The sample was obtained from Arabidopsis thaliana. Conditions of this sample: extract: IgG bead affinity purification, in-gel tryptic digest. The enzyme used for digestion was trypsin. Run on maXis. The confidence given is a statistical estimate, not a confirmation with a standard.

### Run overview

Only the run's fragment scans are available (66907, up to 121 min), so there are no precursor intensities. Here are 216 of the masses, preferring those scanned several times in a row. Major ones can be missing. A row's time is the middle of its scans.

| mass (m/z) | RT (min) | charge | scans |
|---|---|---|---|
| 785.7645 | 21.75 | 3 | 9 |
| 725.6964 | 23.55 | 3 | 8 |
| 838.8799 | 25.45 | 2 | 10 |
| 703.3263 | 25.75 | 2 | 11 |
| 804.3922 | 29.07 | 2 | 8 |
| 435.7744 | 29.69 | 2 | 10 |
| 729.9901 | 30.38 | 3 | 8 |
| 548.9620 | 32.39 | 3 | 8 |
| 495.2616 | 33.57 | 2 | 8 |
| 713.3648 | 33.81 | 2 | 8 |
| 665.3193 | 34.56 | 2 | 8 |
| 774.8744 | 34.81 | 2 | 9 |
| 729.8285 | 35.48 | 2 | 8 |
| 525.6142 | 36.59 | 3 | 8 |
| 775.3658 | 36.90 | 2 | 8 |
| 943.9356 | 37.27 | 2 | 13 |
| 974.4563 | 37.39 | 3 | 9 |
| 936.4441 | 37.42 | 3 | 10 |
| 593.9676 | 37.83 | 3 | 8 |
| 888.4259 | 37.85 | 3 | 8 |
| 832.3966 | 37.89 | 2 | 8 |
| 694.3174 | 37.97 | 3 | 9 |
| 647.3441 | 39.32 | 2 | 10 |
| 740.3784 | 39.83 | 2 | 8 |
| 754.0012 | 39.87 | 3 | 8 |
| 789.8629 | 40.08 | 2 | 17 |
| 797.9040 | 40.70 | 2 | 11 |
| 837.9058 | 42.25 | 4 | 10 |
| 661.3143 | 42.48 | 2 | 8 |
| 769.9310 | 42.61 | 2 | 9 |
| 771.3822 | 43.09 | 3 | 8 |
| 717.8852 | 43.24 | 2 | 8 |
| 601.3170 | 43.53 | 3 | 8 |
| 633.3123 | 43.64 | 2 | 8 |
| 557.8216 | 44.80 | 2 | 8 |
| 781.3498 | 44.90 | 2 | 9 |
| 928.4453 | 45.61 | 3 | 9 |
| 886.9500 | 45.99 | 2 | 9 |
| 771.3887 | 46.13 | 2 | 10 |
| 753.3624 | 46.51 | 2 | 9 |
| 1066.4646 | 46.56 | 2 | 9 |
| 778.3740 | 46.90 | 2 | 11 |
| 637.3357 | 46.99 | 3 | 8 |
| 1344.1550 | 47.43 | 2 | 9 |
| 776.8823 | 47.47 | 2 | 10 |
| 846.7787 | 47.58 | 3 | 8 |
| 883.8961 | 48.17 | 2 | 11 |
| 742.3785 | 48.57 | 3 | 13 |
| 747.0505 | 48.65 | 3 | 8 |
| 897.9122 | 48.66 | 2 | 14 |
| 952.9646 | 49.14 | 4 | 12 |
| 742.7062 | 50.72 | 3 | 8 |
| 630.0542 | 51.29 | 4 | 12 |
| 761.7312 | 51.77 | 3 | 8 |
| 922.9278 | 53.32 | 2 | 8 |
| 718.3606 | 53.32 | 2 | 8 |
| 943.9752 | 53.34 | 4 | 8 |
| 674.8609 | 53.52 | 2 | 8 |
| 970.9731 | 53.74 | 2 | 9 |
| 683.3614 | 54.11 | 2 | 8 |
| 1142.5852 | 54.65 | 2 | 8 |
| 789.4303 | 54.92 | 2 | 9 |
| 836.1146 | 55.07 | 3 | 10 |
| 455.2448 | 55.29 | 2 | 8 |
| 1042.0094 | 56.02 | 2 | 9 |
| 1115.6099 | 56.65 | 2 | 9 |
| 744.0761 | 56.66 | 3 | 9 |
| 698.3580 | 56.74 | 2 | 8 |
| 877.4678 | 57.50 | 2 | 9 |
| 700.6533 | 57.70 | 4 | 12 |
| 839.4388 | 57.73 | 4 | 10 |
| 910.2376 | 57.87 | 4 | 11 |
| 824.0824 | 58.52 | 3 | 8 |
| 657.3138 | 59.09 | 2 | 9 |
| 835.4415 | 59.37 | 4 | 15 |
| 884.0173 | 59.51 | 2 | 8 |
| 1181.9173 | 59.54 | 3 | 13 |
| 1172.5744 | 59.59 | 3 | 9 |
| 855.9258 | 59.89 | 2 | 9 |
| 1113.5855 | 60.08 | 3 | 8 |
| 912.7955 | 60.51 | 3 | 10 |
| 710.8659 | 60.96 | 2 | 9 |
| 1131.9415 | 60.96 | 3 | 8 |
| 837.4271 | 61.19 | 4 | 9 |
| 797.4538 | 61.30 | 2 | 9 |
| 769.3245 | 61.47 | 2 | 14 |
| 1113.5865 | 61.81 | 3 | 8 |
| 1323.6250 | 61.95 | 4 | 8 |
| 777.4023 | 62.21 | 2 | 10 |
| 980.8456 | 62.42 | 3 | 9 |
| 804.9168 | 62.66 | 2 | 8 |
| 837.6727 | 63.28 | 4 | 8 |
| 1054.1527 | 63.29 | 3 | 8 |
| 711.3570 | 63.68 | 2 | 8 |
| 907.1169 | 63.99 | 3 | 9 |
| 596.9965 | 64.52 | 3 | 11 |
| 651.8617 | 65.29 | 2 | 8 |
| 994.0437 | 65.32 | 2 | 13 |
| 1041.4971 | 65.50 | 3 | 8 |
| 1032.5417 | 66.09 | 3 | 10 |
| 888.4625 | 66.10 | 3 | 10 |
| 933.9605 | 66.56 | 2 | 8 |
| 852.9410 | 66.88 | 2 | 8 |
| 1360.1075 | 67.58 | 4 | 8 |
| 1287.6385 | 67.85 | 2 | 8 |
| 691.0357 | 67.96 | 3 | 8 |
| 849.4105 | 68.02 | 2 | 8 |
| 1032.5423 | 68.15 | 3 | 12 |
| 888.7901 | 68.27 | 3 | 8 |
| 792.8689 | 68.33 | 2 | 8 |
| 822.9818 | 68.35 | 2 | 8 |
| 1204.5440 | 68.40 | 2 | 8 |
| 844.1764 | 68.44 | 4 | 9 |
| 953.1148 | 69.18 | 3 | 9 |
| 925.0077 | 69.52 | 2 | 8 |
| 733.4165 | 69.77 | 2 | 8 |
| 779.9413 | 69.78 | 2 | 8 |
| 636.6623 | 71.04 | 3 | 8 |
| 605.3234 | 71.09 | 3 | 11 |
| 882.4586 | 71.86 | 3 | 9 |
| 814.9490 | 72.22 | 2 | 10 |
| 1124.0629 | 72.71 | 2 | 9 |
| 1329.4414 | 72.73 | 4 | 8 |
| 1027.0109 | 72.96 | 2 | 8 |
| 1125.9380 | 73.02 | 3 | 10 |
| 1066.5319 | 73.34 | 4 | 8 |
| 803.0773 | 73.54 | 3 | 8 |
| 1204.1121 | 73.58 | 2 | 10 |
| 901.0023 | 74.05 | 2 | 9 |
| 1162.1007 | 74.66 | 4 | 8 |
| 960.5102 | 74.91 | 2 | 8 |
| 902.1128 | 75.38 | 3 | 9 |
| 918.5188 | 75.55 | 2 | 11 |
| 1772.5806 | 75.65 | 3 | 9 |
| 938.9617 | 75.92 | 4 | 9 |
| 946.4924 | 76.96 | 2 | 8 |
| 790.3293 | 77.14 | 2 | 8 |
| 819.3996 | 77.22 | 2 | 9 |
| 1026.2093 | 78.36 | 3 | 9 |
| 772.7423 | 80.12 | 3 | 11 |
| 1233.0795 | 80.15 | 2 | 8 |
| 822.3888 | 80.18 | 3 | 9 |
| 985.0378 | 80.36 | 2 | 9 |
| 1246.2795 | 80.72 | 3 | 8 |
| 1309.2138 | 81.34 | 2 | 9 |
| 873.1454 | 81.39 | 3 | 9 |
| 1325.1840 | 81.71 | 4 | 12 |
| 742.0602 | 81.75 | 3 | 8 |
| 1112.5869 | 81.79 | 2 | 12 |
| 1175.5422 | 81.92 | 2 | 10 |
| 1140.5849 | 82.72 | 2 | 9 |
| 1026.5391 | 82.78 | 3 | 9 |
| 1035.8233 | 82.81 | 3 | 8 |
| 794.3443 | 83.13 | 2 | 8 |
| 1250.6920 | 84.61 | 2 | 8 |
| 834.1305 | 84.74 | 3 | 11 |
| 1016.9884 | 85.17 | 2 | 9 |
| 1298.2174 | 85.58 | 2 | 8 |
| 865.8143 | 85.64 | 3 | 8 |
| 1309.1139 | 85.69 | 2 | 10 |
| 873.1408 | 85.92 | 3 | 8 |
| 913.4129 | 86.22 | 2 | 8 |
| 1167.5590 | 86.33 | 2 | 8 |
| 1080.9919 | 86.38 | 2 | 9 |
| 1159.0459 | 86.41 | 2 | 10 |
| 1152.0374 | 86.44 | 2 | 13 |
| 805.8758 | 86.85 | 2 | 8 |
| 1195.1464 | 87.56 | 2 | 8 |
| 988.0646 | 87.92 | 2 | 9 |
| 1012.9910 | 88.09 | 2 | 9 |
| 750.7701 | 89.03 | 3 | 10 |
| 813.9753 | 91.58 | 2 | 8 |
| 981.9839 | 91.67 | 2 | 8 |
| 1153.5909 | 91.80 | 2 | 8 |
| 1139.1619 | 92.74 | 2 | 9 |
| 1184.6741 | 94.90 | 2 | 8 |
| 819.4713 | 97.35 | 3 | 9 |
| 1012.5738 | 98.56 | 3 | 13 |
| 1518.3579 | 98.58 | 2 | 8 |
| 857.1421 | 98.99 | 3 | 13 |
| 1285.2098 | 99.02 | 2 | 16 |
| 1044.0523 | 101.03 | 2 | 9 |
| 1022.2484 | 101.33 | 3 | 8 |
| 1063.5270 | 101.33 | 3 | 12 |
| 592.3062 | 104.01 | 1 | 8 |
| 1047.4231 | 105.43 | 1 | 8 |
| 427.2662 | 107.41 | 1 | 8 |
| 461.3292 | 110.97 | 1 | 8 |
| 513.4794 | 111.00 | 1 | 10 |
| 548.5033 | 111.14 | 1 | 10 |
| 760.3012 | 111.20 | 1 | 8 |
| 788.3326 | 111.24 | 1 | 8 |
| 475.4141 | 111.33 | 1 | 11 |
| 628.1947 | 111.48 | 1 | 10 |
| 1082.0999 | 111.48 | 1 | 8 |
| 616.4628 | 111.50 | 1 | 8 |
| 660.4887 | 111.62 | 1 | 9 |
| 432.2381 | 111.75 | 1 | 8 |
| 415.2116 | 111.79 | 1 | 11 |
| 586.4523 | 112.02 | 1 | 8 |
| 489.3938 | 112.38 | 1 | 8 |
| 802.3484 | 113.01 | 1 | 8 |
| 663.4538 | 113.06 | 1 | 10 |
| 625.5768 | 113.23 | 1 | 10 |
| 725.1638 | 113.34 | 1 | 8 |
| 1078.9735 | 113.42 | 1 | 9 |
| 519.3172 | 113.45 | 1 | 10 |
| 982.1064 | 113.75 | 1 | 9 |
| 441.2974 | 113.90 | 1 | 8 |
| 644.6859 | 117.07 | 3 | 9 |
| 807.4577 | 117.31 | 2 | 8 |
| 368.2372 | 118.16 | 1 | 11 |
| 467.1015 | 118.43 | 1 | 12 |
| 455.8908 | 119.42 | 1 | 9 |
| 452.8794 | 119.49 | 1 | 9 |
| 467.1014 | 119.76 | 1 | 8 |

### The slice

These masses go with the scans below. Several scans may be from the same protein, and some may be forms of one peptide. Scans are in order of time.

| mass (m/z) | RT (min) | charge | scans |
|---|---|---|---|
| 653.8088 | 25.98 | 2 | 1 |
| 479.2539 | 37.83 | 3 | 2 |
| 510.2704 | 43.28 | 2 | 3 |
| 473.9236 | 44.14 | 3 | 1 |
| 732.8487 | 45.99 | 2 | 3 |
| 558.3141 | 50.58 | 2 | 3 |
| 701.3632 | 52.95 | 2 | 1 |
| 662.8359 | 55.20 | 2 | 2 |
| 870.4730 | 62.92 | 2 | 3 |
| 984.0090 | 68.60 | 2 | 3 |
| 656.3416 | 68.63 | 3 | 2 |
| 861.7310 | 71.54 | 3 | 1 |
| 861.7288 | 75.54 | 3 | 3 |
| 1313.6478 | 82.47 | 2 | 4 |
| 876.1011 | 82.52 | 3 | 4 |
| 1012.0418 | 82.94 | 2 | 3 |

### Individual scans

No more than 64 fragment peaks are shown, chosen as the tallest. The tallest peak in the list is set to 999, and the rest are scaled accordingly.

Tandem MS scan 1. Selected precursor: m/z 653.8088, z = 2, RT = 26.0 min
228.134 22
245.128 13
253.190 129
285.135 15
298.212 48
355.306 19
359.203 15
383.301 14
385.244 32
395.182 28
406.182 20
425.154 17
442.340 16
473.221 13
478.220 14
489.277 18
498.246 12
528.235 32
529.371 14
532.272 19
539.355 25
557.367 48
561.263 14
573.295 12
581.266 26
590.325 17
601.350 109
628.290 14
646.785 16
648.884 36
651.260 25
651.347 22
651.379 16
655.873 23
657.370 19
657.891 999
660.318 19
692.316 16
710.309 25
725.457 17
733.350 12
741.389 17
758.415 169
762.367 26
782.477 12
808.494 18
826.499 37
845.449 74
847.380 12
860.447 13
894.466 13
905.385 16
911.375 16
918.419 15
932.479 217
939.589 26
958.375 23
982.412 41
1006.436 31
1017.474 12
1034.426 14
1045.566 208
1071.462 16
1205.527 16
Peak identities: 228.134 [b2], 528.235 [b5-NH3], 762.367 [y6]
Leading candidate: NISETEVEETR, probability 0.30; ETESSIVSDPSR, probability 0.05
Another sequence also explains some of the peaks.
From: Protein NRT1/ PTR FAMILY 4.2 (NPF4.2, Q9LSE8), if the peptide is right

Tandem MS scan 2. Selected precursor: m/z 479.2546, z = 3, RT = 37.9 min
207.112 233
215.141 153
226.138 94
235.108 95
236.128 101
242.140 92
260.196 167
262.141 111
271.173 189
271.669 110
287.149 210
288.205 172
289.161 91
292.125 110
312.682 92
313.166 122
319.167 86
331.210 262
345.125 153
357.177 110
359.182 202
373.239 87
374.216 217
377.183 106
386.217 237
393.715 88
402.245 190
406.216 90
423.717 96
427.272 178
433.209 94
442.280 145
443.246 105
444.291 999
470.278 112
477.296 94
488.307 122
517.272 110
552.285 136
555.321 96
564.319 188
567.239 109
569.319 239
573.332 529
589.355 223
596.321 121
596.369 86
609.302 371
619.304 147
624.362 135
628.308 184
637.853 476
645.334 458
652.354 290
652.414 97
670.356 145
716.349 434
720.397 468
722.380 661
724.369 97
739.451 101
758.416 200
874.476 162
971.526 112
Peak identities: 271.173 [y2-NH3], 288.205 [y2], 373.239 [a3], 427.272 [y4-NH3], 433.209 [int FEGV], 444.291 [y4], 552.285 [b5-NH3], 555.321 [y5-H2O], 564.319 [y10-CH4SO 2+], 569.319 [b5], 573.332 [y5], 596.321 [y10 2+], 652.354 [b6-CH4SO], 716.349 [b6], 720.397 [y6], 874.476 [y8-CH4SO], 971.526 [y9-CH4SO]
Leading candidate: PFRPAM(ox)FEGVLR, probability 0.99
From: Ubiquitin carboxyl-terminal hydrolase 24 (UBP24, Q9FPS3)

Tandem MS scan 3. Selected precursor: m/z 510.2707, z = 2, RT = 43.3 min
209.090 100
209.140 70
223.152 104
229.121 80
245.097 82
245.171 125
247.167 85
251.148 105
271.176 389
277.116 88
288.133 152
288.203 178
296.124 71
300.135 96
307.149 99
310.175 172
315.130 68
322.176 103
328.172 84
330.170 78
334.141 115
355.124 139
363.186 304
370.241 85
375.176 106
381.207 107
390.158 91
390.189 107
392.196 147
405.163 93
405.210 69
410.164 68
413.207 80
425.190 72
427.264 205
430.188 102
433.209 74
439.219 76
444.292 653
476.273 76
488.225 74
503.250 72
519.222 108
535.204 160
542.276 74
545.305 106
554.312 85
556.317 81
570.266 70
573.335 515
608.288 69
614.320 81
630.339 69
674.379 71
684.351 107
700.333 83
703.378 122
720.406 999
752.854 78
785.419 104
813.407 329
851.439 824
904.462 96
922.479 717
Against scan 2, the neutral mass is about 416.22 Da lighter. Recurring here: that scan's y2, y4, y5 and y6. Moved by the same mass: scan 2's b6 to 300.135 (b3 here).
Peak identities: 271.176 [y2-NH3], 277.116 [int FE], 288.203 [y2], 300.135 [b3], 334.141 [int FEG], 370.241 [y3-NH3], 427.264 [y4-NH3], 433.209 [int FEGV], 444.292 [y4], 573.335 [y5], 703.378 [y6-NH3], 720.406 [y6], 851.439 [y7], 904.462 [y8-H2O], 922.479 [y8]
Leading candidate: PAMFEGVLR, probability 0.99
From: Ubiquitin carboxyl-terminal hydrolase 24 (UBP24, Q9FPS3)

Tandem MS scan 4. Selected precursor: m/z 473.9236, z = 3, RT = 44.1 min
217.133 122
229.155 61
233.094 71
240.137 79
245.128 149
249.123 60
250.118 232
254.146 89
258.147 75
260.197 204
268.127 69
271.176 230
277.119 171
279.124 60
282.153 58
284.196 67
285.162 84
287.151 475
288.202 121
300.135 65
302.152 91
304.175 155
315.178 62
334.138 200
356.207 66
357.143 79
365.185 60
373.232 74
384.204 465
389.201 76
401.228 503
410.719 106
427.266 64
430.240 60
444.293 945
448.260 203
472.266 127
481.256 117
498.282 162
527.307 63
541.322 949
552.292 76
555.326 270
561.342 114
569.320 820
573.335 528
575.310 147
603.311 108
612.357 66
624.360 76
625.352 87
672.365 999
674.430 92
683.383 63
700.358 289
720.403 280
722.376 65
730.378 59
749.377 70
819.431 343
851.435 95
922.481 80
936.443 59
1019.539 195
Against scan 2, this peptide measures about 15.99 Da lighter. Shared peaks include that scan's b5, y2, y4, y5 and y6. Shifted by that mass: that scan's b6 to 700.358.
Peak identities: 217.133 [a2], 245.128 [b2], 249.123 [int FE-CO], 271.176 [y2-NH3], 277.119 [int FE], 285.162 [b5 2+], 288.202 [y2], 300.135 [int PAM], 304.175 [int FR], 334.138 [int FEG], 373.232 [a3], 384.204 [b3-NH3], 401.228 [b3], 427.266 [y4-NH3], 444.293 [y4], 472.266 [int FRPA], 481.256 [b4-NH3], 498.282 [b4], 541.322 [a5], 552.292 [b5-NH3], 555.326 [y5-H2O], 569.320 [b5], 573.335 [y5], 672.365 [a6], 700.358 [b6], 720.403 [y6], 851.435 [y7], 922.481 [y8], 1019.539 [y9]
Leading candidate: PFRPAMFEGVLR, probability 0.99
From: Ubiquitin carboxyl-terminal hydrolase 24 (UBP24, Q9FPS3)

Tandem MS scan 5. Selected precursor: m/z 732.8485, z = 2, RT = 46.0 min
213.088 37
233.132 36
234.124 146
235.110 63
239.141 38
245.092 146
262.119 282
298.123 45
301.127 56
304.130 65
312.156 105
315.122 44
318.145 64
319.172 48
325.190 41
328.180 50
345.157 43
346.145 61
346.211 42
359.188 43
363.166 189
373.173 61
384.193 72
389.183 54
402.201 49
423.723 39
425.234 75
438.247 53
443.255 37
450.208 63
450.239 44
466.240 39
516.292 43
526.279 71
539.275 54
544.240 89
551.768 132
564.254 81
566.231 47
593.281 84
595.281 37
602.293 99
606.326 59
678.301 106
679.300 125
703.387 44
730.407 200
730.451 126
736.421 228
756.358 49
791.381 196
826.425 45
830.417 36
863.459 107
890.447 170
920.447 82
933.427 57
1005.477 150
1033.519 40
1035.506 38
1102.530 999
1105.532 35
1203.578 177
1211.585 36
Peak identities: 213.088 [int PD], 234.124 [a2], 245.092 [b2-NH3], 262.119 [b2], 312.156 [int PDV], 319.172 [y3], 345.157 [b3-H2O], 363.166 [b3], 450.208 [y4], 551.768 [y10 2+], 564.254 [y5], 593.281 [y11-H2O 2+], 602.293 [y11 2+], 678.301 [y6], 791.381 [y7], 890.447 [y8], 1005.477 [y9], 1102.530 [y10], 1203.578 [y11]
Leading candidate: NFTPDVLNNMSGR, probability 0.99
From: Ubiquitin carboxyl-terminal hydrolase 24 (UBP24, Q9FPS3)

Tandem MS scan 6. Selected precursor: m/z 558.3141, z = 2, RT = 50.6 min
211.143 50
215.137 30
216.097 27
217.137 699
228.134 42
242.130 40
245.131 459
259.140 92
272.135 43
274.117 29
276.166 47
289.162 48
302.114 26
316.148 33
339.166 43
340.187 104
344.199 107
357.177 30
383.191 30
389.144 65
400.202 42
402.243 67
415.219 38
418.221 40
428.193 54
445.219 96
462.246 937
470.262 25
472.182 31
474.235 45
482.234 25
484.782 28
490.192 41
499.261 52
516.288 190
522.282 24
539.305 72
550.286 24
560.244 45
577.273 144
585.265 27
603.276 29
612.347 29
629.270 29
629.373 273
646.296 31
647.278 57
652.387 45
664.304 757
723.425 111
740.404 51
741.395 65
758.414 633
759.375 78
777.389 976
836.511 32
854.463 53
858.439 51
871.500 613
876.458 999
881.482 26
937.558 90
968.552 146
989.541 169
Peak identities: 217.137 [a2], 245.131 [b2], 272.135 [y2-NH3], 289.162 [y2], 339.166 [int ELN-H2O], 340.187 [int PLE], 357.177 [int ELN], 402.243 [y3], 470.262 [int LELN], 484.782 [y8 2+], 499.261 [y4-NH3], 516.288 [y4], 612.347 [y5-NH3], 629.373 [y5], 740.404 [y6-H2O], 741.395 [y6-NH3], 758.414 [y6], 871.500 [y7], 968.552 [y8]
Leading candidate: FPLELNLNR, probability 0.99
From: Ubiquitin carboxyl-terminal hydrolase 24 (UBP24, Q9FPS3)

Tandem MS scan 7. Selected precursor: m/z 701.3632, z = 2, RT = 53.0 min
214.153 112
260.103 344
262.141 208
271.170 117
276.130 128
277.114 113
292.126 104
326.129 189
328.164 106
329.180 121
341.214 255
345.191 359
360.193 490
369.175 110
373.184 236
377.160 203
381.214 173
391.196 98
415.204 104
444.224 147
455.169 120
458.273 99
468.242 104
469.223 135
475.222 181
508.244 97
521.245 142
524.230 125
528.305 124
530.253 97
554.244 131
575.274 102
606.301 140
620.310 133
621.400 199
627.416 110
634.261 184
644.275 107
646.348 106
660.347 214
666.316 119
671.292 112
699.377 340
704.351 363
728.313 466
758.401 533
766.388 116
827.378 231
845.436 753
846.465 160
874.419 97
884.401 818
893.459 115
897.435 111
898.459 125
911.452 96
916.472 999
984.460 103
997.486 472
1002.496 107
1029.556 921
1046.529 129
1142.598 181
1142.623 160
Peak identities: nothing assigned
Leading candidate: unidentified

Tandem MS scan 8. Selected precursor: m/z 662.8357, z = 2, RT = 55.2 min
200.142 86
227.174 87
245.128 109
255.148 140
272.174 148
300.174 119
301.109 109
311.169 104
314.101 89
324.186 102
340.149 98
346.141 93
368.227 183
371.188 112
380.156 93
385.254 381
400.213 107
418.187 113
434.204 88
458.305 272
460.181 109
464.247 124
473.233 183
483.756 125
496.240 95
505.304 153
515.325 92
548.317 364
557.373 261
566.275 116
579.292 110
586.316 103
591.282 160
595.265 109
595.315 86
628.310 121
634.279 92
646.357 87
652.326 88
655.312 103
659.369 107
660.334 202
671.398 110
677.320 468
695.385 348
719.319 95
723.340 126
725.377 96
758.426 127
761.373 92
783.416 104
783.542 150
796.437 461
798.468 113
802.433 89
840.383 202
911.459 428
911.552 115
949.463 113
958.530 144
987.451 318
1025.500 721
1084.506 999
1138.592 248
Peak identities: 272.174 [a2], 368.227 [y3-NH3], 385.254 [y3], 548.317 [y4], 695.385 [y5], 796.437 [y6], 911.459 [y7], 1025.500 [y8], 1138.592 [y9]
Leading candidate: WLNDTFYPIR, probability 0.99
From: Twinkle homolog protein, chloroplastic/mitochondrial (At1g30680, B5X582)

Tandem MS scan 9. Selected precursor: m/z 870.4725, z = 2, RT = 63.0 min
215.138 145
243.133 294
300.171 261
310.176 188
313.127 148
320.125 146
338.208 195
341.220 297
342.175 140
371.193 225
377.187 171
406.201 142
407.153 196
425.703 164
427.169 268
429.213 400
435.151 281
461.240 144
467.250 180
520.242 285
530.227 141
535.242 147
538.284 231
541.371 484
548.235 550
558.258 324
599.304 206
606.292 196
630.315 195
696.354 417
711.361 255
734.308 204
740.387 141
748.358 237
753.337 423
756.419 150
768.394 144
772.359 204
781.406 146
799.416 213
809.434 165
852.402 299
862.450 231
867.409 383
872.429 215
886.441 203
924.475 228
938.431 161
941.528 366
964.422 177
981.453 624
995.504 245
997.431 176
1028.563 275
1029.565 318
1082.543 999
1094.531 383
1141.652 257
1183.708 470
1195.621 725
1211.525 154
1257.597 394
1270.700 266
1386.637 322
Peak identities: 541.371 [y5], 599.304 [b5], 756.419 [y14 2+], 781.406 [b7-H2O], 799.416 [b7], 941.528 [y9], 1028.563 [y10], 1029.565 [y10 M+1], 1141.652 [y11], 1270.700 [y12]
Leading candidate: EVLQELSGDLDPIIAK, probability 0.90
From: Uncharacterized protein (AXX17_At3g56830, A0A178VJL9)

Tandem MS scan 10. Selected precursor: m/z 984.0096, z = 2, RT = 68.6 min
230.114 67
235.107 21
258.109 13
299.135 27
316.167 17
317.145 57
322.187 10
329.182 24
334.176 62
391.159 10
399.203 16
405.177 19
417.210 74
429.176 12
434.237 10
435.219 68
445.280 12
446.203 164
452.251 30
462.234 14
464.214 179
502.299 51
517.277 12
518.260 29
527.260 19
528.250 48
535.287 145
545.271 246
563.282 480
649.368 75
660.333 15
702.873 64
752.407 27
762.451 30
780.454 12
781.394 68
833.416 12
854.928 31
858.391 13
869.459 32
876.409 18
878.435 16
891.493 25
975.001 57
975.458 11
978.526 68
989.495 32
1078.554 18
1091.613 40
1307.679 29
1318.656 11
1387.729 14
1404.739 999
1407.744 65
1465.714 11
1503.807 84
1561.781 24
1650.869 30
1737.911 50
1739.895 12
Peak identities: 230.114 [b2], 235.107 [int SF], 299.135 [b3-H2O], 316.167 [int SFV-H2O], 317.145 [b3], 334.176 [int SFV], 445.280 [y4], 446.203 [b4-H2O], 462.234 [int QSFV], 464.214 [b4], 502.299 [y5], 535.287 [a5], 545.271 [b5-H2O], 563.282 [b5], 649.368 [y6], 660.333 [b6], 702.873 [y13 2+], 752.407 [y14 2+], 762.451 [y7], 858.391 [b8-H2O], 869.459 [y16 2+], 876.409 [b8], 891.493 [y8], 975.001 [prec-H2O 2+], 978.526 [y9], 989.495 [b9], 1091.613 [y10], 1307.679 [y12], 1318.656 [b12], 1404.739 [y13], 1465.714 [b13], 1503.807 [y14], 1650.869 [y15], 1737.911 [y16]
Leading candidate: TQSFVPSELSEIFGGQLK, probability 0.99
From: Ubiquitin carboxyl-terminal hydrolase 24 (UBP24, Q9FPS3)
Likely also present: EQFPGTDISLGDAEAIFR, charge 2, m/z 983.48; its peaks: 258.109 [b2], 322.187 [y2], 405.177 [b3], 878.435 [y8], 1078.554 [y10], 1561.781 [y15]

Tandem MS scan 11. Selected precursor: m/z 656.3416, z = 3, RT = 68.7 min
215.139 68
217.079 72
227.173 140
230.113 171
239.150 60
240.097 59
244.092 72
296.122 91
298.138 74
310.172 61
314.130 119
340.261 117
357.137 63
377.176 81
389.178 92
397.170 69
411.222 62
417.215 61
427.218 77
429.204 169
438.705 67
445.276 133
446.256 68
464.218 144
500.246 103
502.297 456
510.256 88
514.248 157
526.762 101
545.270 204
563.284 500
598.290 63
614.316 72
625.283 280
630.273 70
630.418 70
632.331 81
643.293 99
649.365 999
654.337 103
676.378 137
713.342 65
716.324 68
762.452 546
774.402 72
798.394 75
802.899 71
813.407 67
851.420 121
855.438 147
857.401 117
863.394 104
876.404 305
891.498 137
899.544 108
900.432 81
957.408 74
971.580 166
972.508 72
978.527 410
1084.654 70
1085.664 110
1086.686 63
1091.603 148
The same neutral mass as scan 10, in a different charge state and at about the same time. Shared peaks include that scan's b8, y4, y5, y6, y7, y8, y9 and y10.
Peak identities: 230.113 [b2], 427.218 [int PSEL], 445.276 [y4], 446.256 [y8 2+], 464.218 [b4], 502.297 [y5], 514.248 [int PSELS], 545.270 [b5-H2O], 563.284 [b5], 632.331 [y6-NH3], 643.293 [int PSELSE], 649.365 [y6], 654.337 [y12 2+], 762.452 [y7], 876.404 [b8], 891.498 [y8], 978.527 [y9], 1091.603 [y10]
Leading candidate: TQSFVPSELSEIFGGQLK, probability 0.99
From: Ubiquitin carboxyl-terminal hydrolase 24 (UBP24, Q9FPS3)

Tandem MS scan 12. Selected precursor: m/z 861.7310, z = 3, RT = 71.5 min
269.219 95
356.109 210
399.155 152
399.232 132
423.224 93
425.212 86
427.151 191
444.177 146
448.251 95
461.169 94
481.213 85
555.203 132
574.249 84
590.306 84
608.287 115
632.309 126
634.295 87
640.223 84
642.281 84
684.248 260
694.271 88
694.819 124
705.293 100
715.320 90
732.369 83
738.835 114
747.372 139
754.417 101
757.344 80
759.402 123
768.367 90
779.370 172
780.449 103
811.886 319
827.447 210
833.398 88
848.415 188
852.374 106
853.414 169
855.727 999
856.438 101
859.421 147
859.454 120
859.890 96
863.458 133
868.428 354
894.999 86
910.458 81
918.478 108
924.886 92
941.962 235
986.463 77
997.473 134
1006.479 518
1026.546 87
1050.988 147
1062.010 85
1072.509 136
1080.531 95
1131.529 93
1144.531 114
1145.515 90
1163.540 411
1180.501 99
Peak identities: 356.109 [b3-NH3], 427.151 [b4-NH3], 444.177 [b4], 555.203 [b5-NH3], 684.248 [b6-NH3], 754.417 [y6], 768.367 [y12 2+], 811.886 [y13 2+], 855.727 [prec-H2O 3+], 859.421 [y14-H2O 2+], 868.428 [y14 2+], 941.962 [y15 2+], 997.473 [y16-H2O 2+], 1006.479 [y16 2+], 1062.010 [y17-NH3 2+], 1080.531 [y9-CH4SO], 1144.531 [y9], 1163.540 [y19 2+]
Leading candidate: QEDAQEFLSFIMDQM(ox)HDELLK, probability 0.90; QEDAQEFLSFIM(ox)DQMHDELLK, probability 0.10
Positional isomers that this scan does not fully resolve.
From: Ubiquitin carboxyl-terminal hydrolase 24 (UBP24, Q9FPS3)

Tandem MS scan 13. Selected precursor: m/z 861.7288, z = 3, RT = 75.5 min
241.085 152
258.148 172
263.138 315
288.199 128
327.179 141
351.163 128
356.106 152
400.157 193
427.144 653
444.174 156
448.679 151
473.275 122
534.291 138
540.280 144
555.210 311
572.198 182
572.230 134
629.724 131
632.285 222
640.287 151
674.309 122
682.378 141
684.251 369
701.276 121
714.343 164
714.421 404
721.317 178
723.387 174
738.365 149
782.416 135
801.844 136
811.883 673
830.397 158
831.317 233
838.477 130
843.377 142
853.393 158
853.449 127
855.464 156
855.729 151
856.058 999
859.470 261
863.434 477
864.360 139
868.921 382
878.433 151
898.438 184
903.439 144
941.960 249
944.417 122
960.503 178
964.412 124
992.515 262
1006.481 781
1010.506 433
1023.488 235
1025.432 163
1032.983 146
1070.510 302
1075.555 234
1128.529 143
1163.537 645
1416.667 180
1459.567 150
The same precursor as scan 12, but 4 min later. A modification may sit on another residue here, which would move the fragments between the two sites. The peaks in common include scan 12's b4, y13 2+, y15 2+, y16 2+ and y19 2+.
Peak identities: 241.085 [b2-NH3], 356.106 [b3-NH3], 427.144 [b4-NH3], 444.174 [b4], 555.210 [b5-NH3], 572.230 [b5], 684.251 [b6-NH3], 701.276 [b6], 811.883 [y13 2+], 831.317 [b7-NH3], 855.729 [prec-H2O 3+], 856.058 [prec-NH3 3+], 941.960 [y15 2+], 1006.481 [y16 2+], 1070.510 [y17 2+], 1128.529 [y9], 1163.537 [y19 2+]
Leading candidate: QEDAQEFLSFIM(ox)DQMHDELLK, probability 0.85
From: Ubiquitin carboxyl-terminal hydrolase 24 (UBP24, Q9FPS3)

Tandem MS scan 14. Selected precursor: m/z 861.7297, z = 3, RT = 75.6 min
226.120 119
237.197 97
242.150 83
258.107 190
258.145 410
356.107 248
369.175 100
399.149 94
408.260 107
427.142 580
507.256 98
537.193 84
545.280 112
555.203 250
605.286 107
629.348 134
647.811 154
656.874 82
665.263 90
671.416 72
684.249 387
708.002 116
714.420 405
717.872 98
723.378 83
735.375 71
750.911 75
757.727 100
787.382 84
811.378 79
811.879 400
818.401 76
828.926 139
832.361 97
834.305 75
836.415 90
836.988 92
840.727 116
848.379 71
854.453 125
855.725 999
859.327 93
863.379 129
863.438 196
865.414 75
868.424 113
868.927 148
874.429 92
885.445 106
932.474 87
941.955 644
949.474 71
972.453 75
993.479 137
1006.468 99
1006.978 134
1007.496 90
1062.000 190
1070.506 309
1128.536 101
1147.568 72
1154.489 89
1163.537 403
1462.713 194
The same precursor as scan 13 and at about the same time. The peaks in common include that scan's y9, y13 2+, y15 2+, y16 2+, y17 2+ and y19 2+.
Peak identities: 258.107 [b2], 356.107 [b3-NH3], 427.142 [b4-NH3], 507.256 [y8 2+], 555.203 [b5-NH3], 684.249 [b6-NH3], 811.879 [y13 2+], 855.725 [prec-H2O 3+], 868.424 [y14 2+], 868.927 [y14 2+ M+1], 885.445 [y7], 941.955 [y15 2+], 1006.468 [y16 2+], 1006.978 [y16 2+ M+1], 1062.000 [y17-NH3 2+], 1070.506 [y17 2+], 1128.536 [y9], 1163.537 [y19 2+]
Leading candidate: QEDAQEFLSFIM(ox)DQMHDELLK, probability 0.90
From: Ubiquitin carboxyl-terminal hydrolase 24 (UBP24, Q9FPS3)

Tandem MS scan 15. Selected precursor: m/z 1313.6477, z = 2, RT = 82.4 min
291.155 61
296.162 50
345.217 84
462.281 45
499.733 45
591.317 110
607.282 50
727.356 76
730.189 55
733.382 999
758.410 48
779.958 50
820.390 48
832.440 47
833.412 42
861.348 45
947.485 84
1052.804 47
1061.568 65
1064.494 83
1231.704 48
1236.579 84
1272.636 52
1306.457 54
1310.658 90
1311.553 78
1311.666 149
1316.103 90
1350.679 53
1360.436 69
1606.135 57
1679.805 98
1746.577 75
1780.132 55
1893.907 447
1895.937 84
Peak identities: 727.356 [b8], 733.382 [y7], 832.440 [y8], 833.412 [y15 2+], 947.485 [y9], 1350.679 [b13], 1679.805 [b16], 1893.907 [b18]
Leading candidate: ADSPTLAAFSEFISELDVPSSSSIR, probability 0.90
From: Ubiquitin carboxyl-terminal hydrolase 24 (UBP24, Q9FPS3)

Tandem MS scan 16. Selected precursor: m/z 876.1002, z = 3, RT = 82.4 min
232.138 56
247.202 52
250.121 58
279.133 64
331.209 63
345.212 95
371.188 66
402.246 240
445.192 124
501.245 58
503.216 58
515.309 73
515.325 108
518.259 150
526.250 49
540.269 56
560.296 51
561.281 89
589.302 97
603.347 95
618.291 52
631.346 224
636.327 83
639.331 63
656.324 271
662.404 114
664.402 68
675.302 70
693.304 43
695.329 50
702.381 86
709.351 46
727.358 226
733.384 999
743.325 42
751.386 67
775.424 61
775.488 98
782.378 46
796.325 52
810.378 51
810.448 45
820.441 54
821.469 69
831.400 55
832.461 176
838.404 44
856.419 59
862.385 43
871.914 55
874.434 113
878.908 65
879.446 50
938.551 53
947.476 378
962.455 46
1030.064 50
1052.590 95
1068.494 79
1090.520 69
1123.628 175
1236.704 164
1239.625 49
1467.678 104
The same neutral mass as scan 15, in a different charge state and at about the same time. Shared peaks include that scan's b8, y7 and y9.
Peak identities: 445.192 [int SELD], 636.327 [y6], 656.324 [b7], 709.351 [b8-H2O], 727.358 [b8], 733.384 [y7], 832.461 [y8], 856.419 [b9-H2O], 874.434 [b9], 947.476 [y9], 1090.520 [b11]
Leading candidate: ADSPTLAAFSEFISELDVPSSSSIR, probability 0.90
From: Ubiquitin carboxyl-terminal hydrolase 24 (UBP24, Q9FPS3)

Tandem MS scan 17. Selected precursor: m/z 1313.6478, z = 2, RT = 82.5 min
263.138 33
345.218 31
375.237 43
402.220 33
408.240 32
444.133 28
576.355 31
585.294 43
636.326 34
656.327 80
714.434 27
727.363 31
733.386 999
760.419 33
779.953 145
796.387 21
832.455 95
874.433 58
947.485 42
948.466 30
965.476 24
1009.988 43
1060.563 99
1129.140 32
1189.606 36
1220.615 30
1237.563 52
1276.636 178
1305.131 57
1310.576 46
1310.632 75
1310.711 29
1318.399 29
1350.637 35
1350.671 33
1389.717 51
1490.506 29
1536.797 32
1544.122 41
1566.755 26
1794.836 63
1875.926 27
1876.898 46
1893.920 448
Same precursor as scan 15 and at about the same time. Recurring here: scan 15's b8, b13, b18, y7, y8 and y9.
Peak identities: 375.237 [y3], 585.294 [b6], 636.326 [y6], 656.327 [b7], 727.363 [b8], 733.386 [y7], 832.455 [y8], 874.433 [b9], 947.485 [y9], 1060.563 [y10], 1189.606 [y11], 1220.615 [y23 2+], 1237.563 [b12], 1276.636 [y12], 1305.131 [prec-NH3 2+], 1350.671 [b13], 1389.717 [y13], 1536.797 [y14], 1566.755 [b15], 1794.836 [b17], 1875.926 [b18-H2O], 1893.920 [b18]
Leading candidate: ADSPTLAAFSEFISELDVPSSSSIR, probability 0.99
From: Ubiquitin carboxyl-terminal hydrolase 24 (UBP24, Q9FPS3)

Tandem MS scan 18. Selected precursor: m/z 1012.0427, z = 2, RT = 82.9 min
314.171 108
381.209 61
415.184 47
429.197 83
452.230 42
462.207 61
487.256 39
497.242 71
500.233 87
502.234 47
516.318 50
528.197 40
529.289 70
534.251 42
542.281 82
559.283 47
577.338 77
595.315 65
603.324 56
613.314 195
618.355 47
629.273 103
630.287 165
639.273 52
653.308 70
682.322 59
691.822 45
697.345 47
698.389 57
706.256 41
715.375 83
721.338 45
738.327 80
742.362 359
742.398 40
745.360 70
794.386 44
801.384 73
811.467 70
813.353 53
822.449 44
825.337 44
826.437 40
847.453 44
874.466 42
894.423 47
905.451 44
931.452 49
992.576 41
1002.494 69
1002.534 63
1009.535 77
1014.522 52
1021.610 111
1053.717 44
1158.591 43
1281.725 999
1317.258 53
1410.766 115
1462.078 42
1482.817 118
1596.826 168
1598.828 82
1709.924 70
Peak identities: 314.171 [b3], 381.209 [y3], 429.197 [int LDAE], 542.281 [b5], 595.315 [b6-H2O], 613.314 [b6], 698.389 [y6], 742.362 [b7], 811.467 [y7], 1021.610 [y9], 1281.725 [y11], 1410.766 [y12], 1596.826 [y14], 1709.924 [y15]
Leading candidate: EAILDAEPYPILGLFSFK, probability 0.99
From: Twinkle homolog protein, chloroplastic/mitochondrial (At1g30680, B5X582)

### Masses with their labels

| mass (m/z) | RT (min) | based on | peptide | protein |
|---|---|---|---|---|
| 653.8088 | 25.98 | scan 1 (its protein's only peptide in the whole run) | NISETEVEETR (only a guess) | NPF4.2, if the peptide is right (rests on one peptide) |
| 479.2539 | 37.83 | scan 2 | PFRPAM(ox)FEGVLR | UBP24 |
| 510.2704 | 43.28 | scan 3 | PAMFEGVLR | UBP24 |
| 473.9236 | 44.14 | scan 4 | PFRPAMFEGVLR | UBP24 |
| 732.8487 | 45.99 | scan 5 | NFTPDVLNNMSGR | UBP24 |
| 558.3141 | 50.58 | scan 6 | FPLELNLNR | UBP24 |
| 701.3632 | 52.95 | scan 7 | unlabelled | - |
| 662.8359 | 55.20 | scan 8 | WLNDTFYPIR | At1g30680 |
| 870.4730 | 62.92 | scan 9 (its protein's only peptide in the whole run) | EVLQELSGDLDPIIAK | Uncharacterized protein (A0A178VJL9) (rests on one peptide) |
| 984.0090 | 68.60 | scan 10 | TQSFVPSELSEIFGGQLK | UBP24 |
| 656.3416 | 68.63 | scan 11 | TQSFVPSELSEIFGGQLK | UBP24 |
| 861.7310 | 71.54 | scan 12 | QEDAQEFLSFIMDQM(ox)HDELLK (site uncertain) | UBP24 |
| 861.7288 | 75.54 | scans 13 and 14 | QEDAQEFLSFIM(ox)DQMHDELLK | UBP24 |
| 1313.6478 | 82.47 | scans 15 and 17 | ADSPTLAAFSEFISELDVPSSSSIR | UBP24 |
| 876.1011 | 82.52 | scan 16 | ADSPTLAAFSEFISELDVPSSSSIR | UBP24 |
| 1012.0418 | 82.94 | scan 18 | EAILDAEPYPILGLFSFK | At1g30680 |

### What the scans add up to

- Scans 2, 3, 4, 5, 6, 10, 11, 12, 13, 14, 15, 16 and 17: 7 peptides of Ubiquitin carboxyl-terminal hydrolase 24 (UBP24, Q9FPS3). These scans cover residues 236-260, 271-295, 298-318, 358-375 and 472-480 of its 551 residues.
- Scans 8 and 18: 2 peptides of Twinkle homolog protein, chloroplastic/mitochondrial (At1g30680, B5X582). These scans cover residues 400-417 and 533-542 of its 709 residues.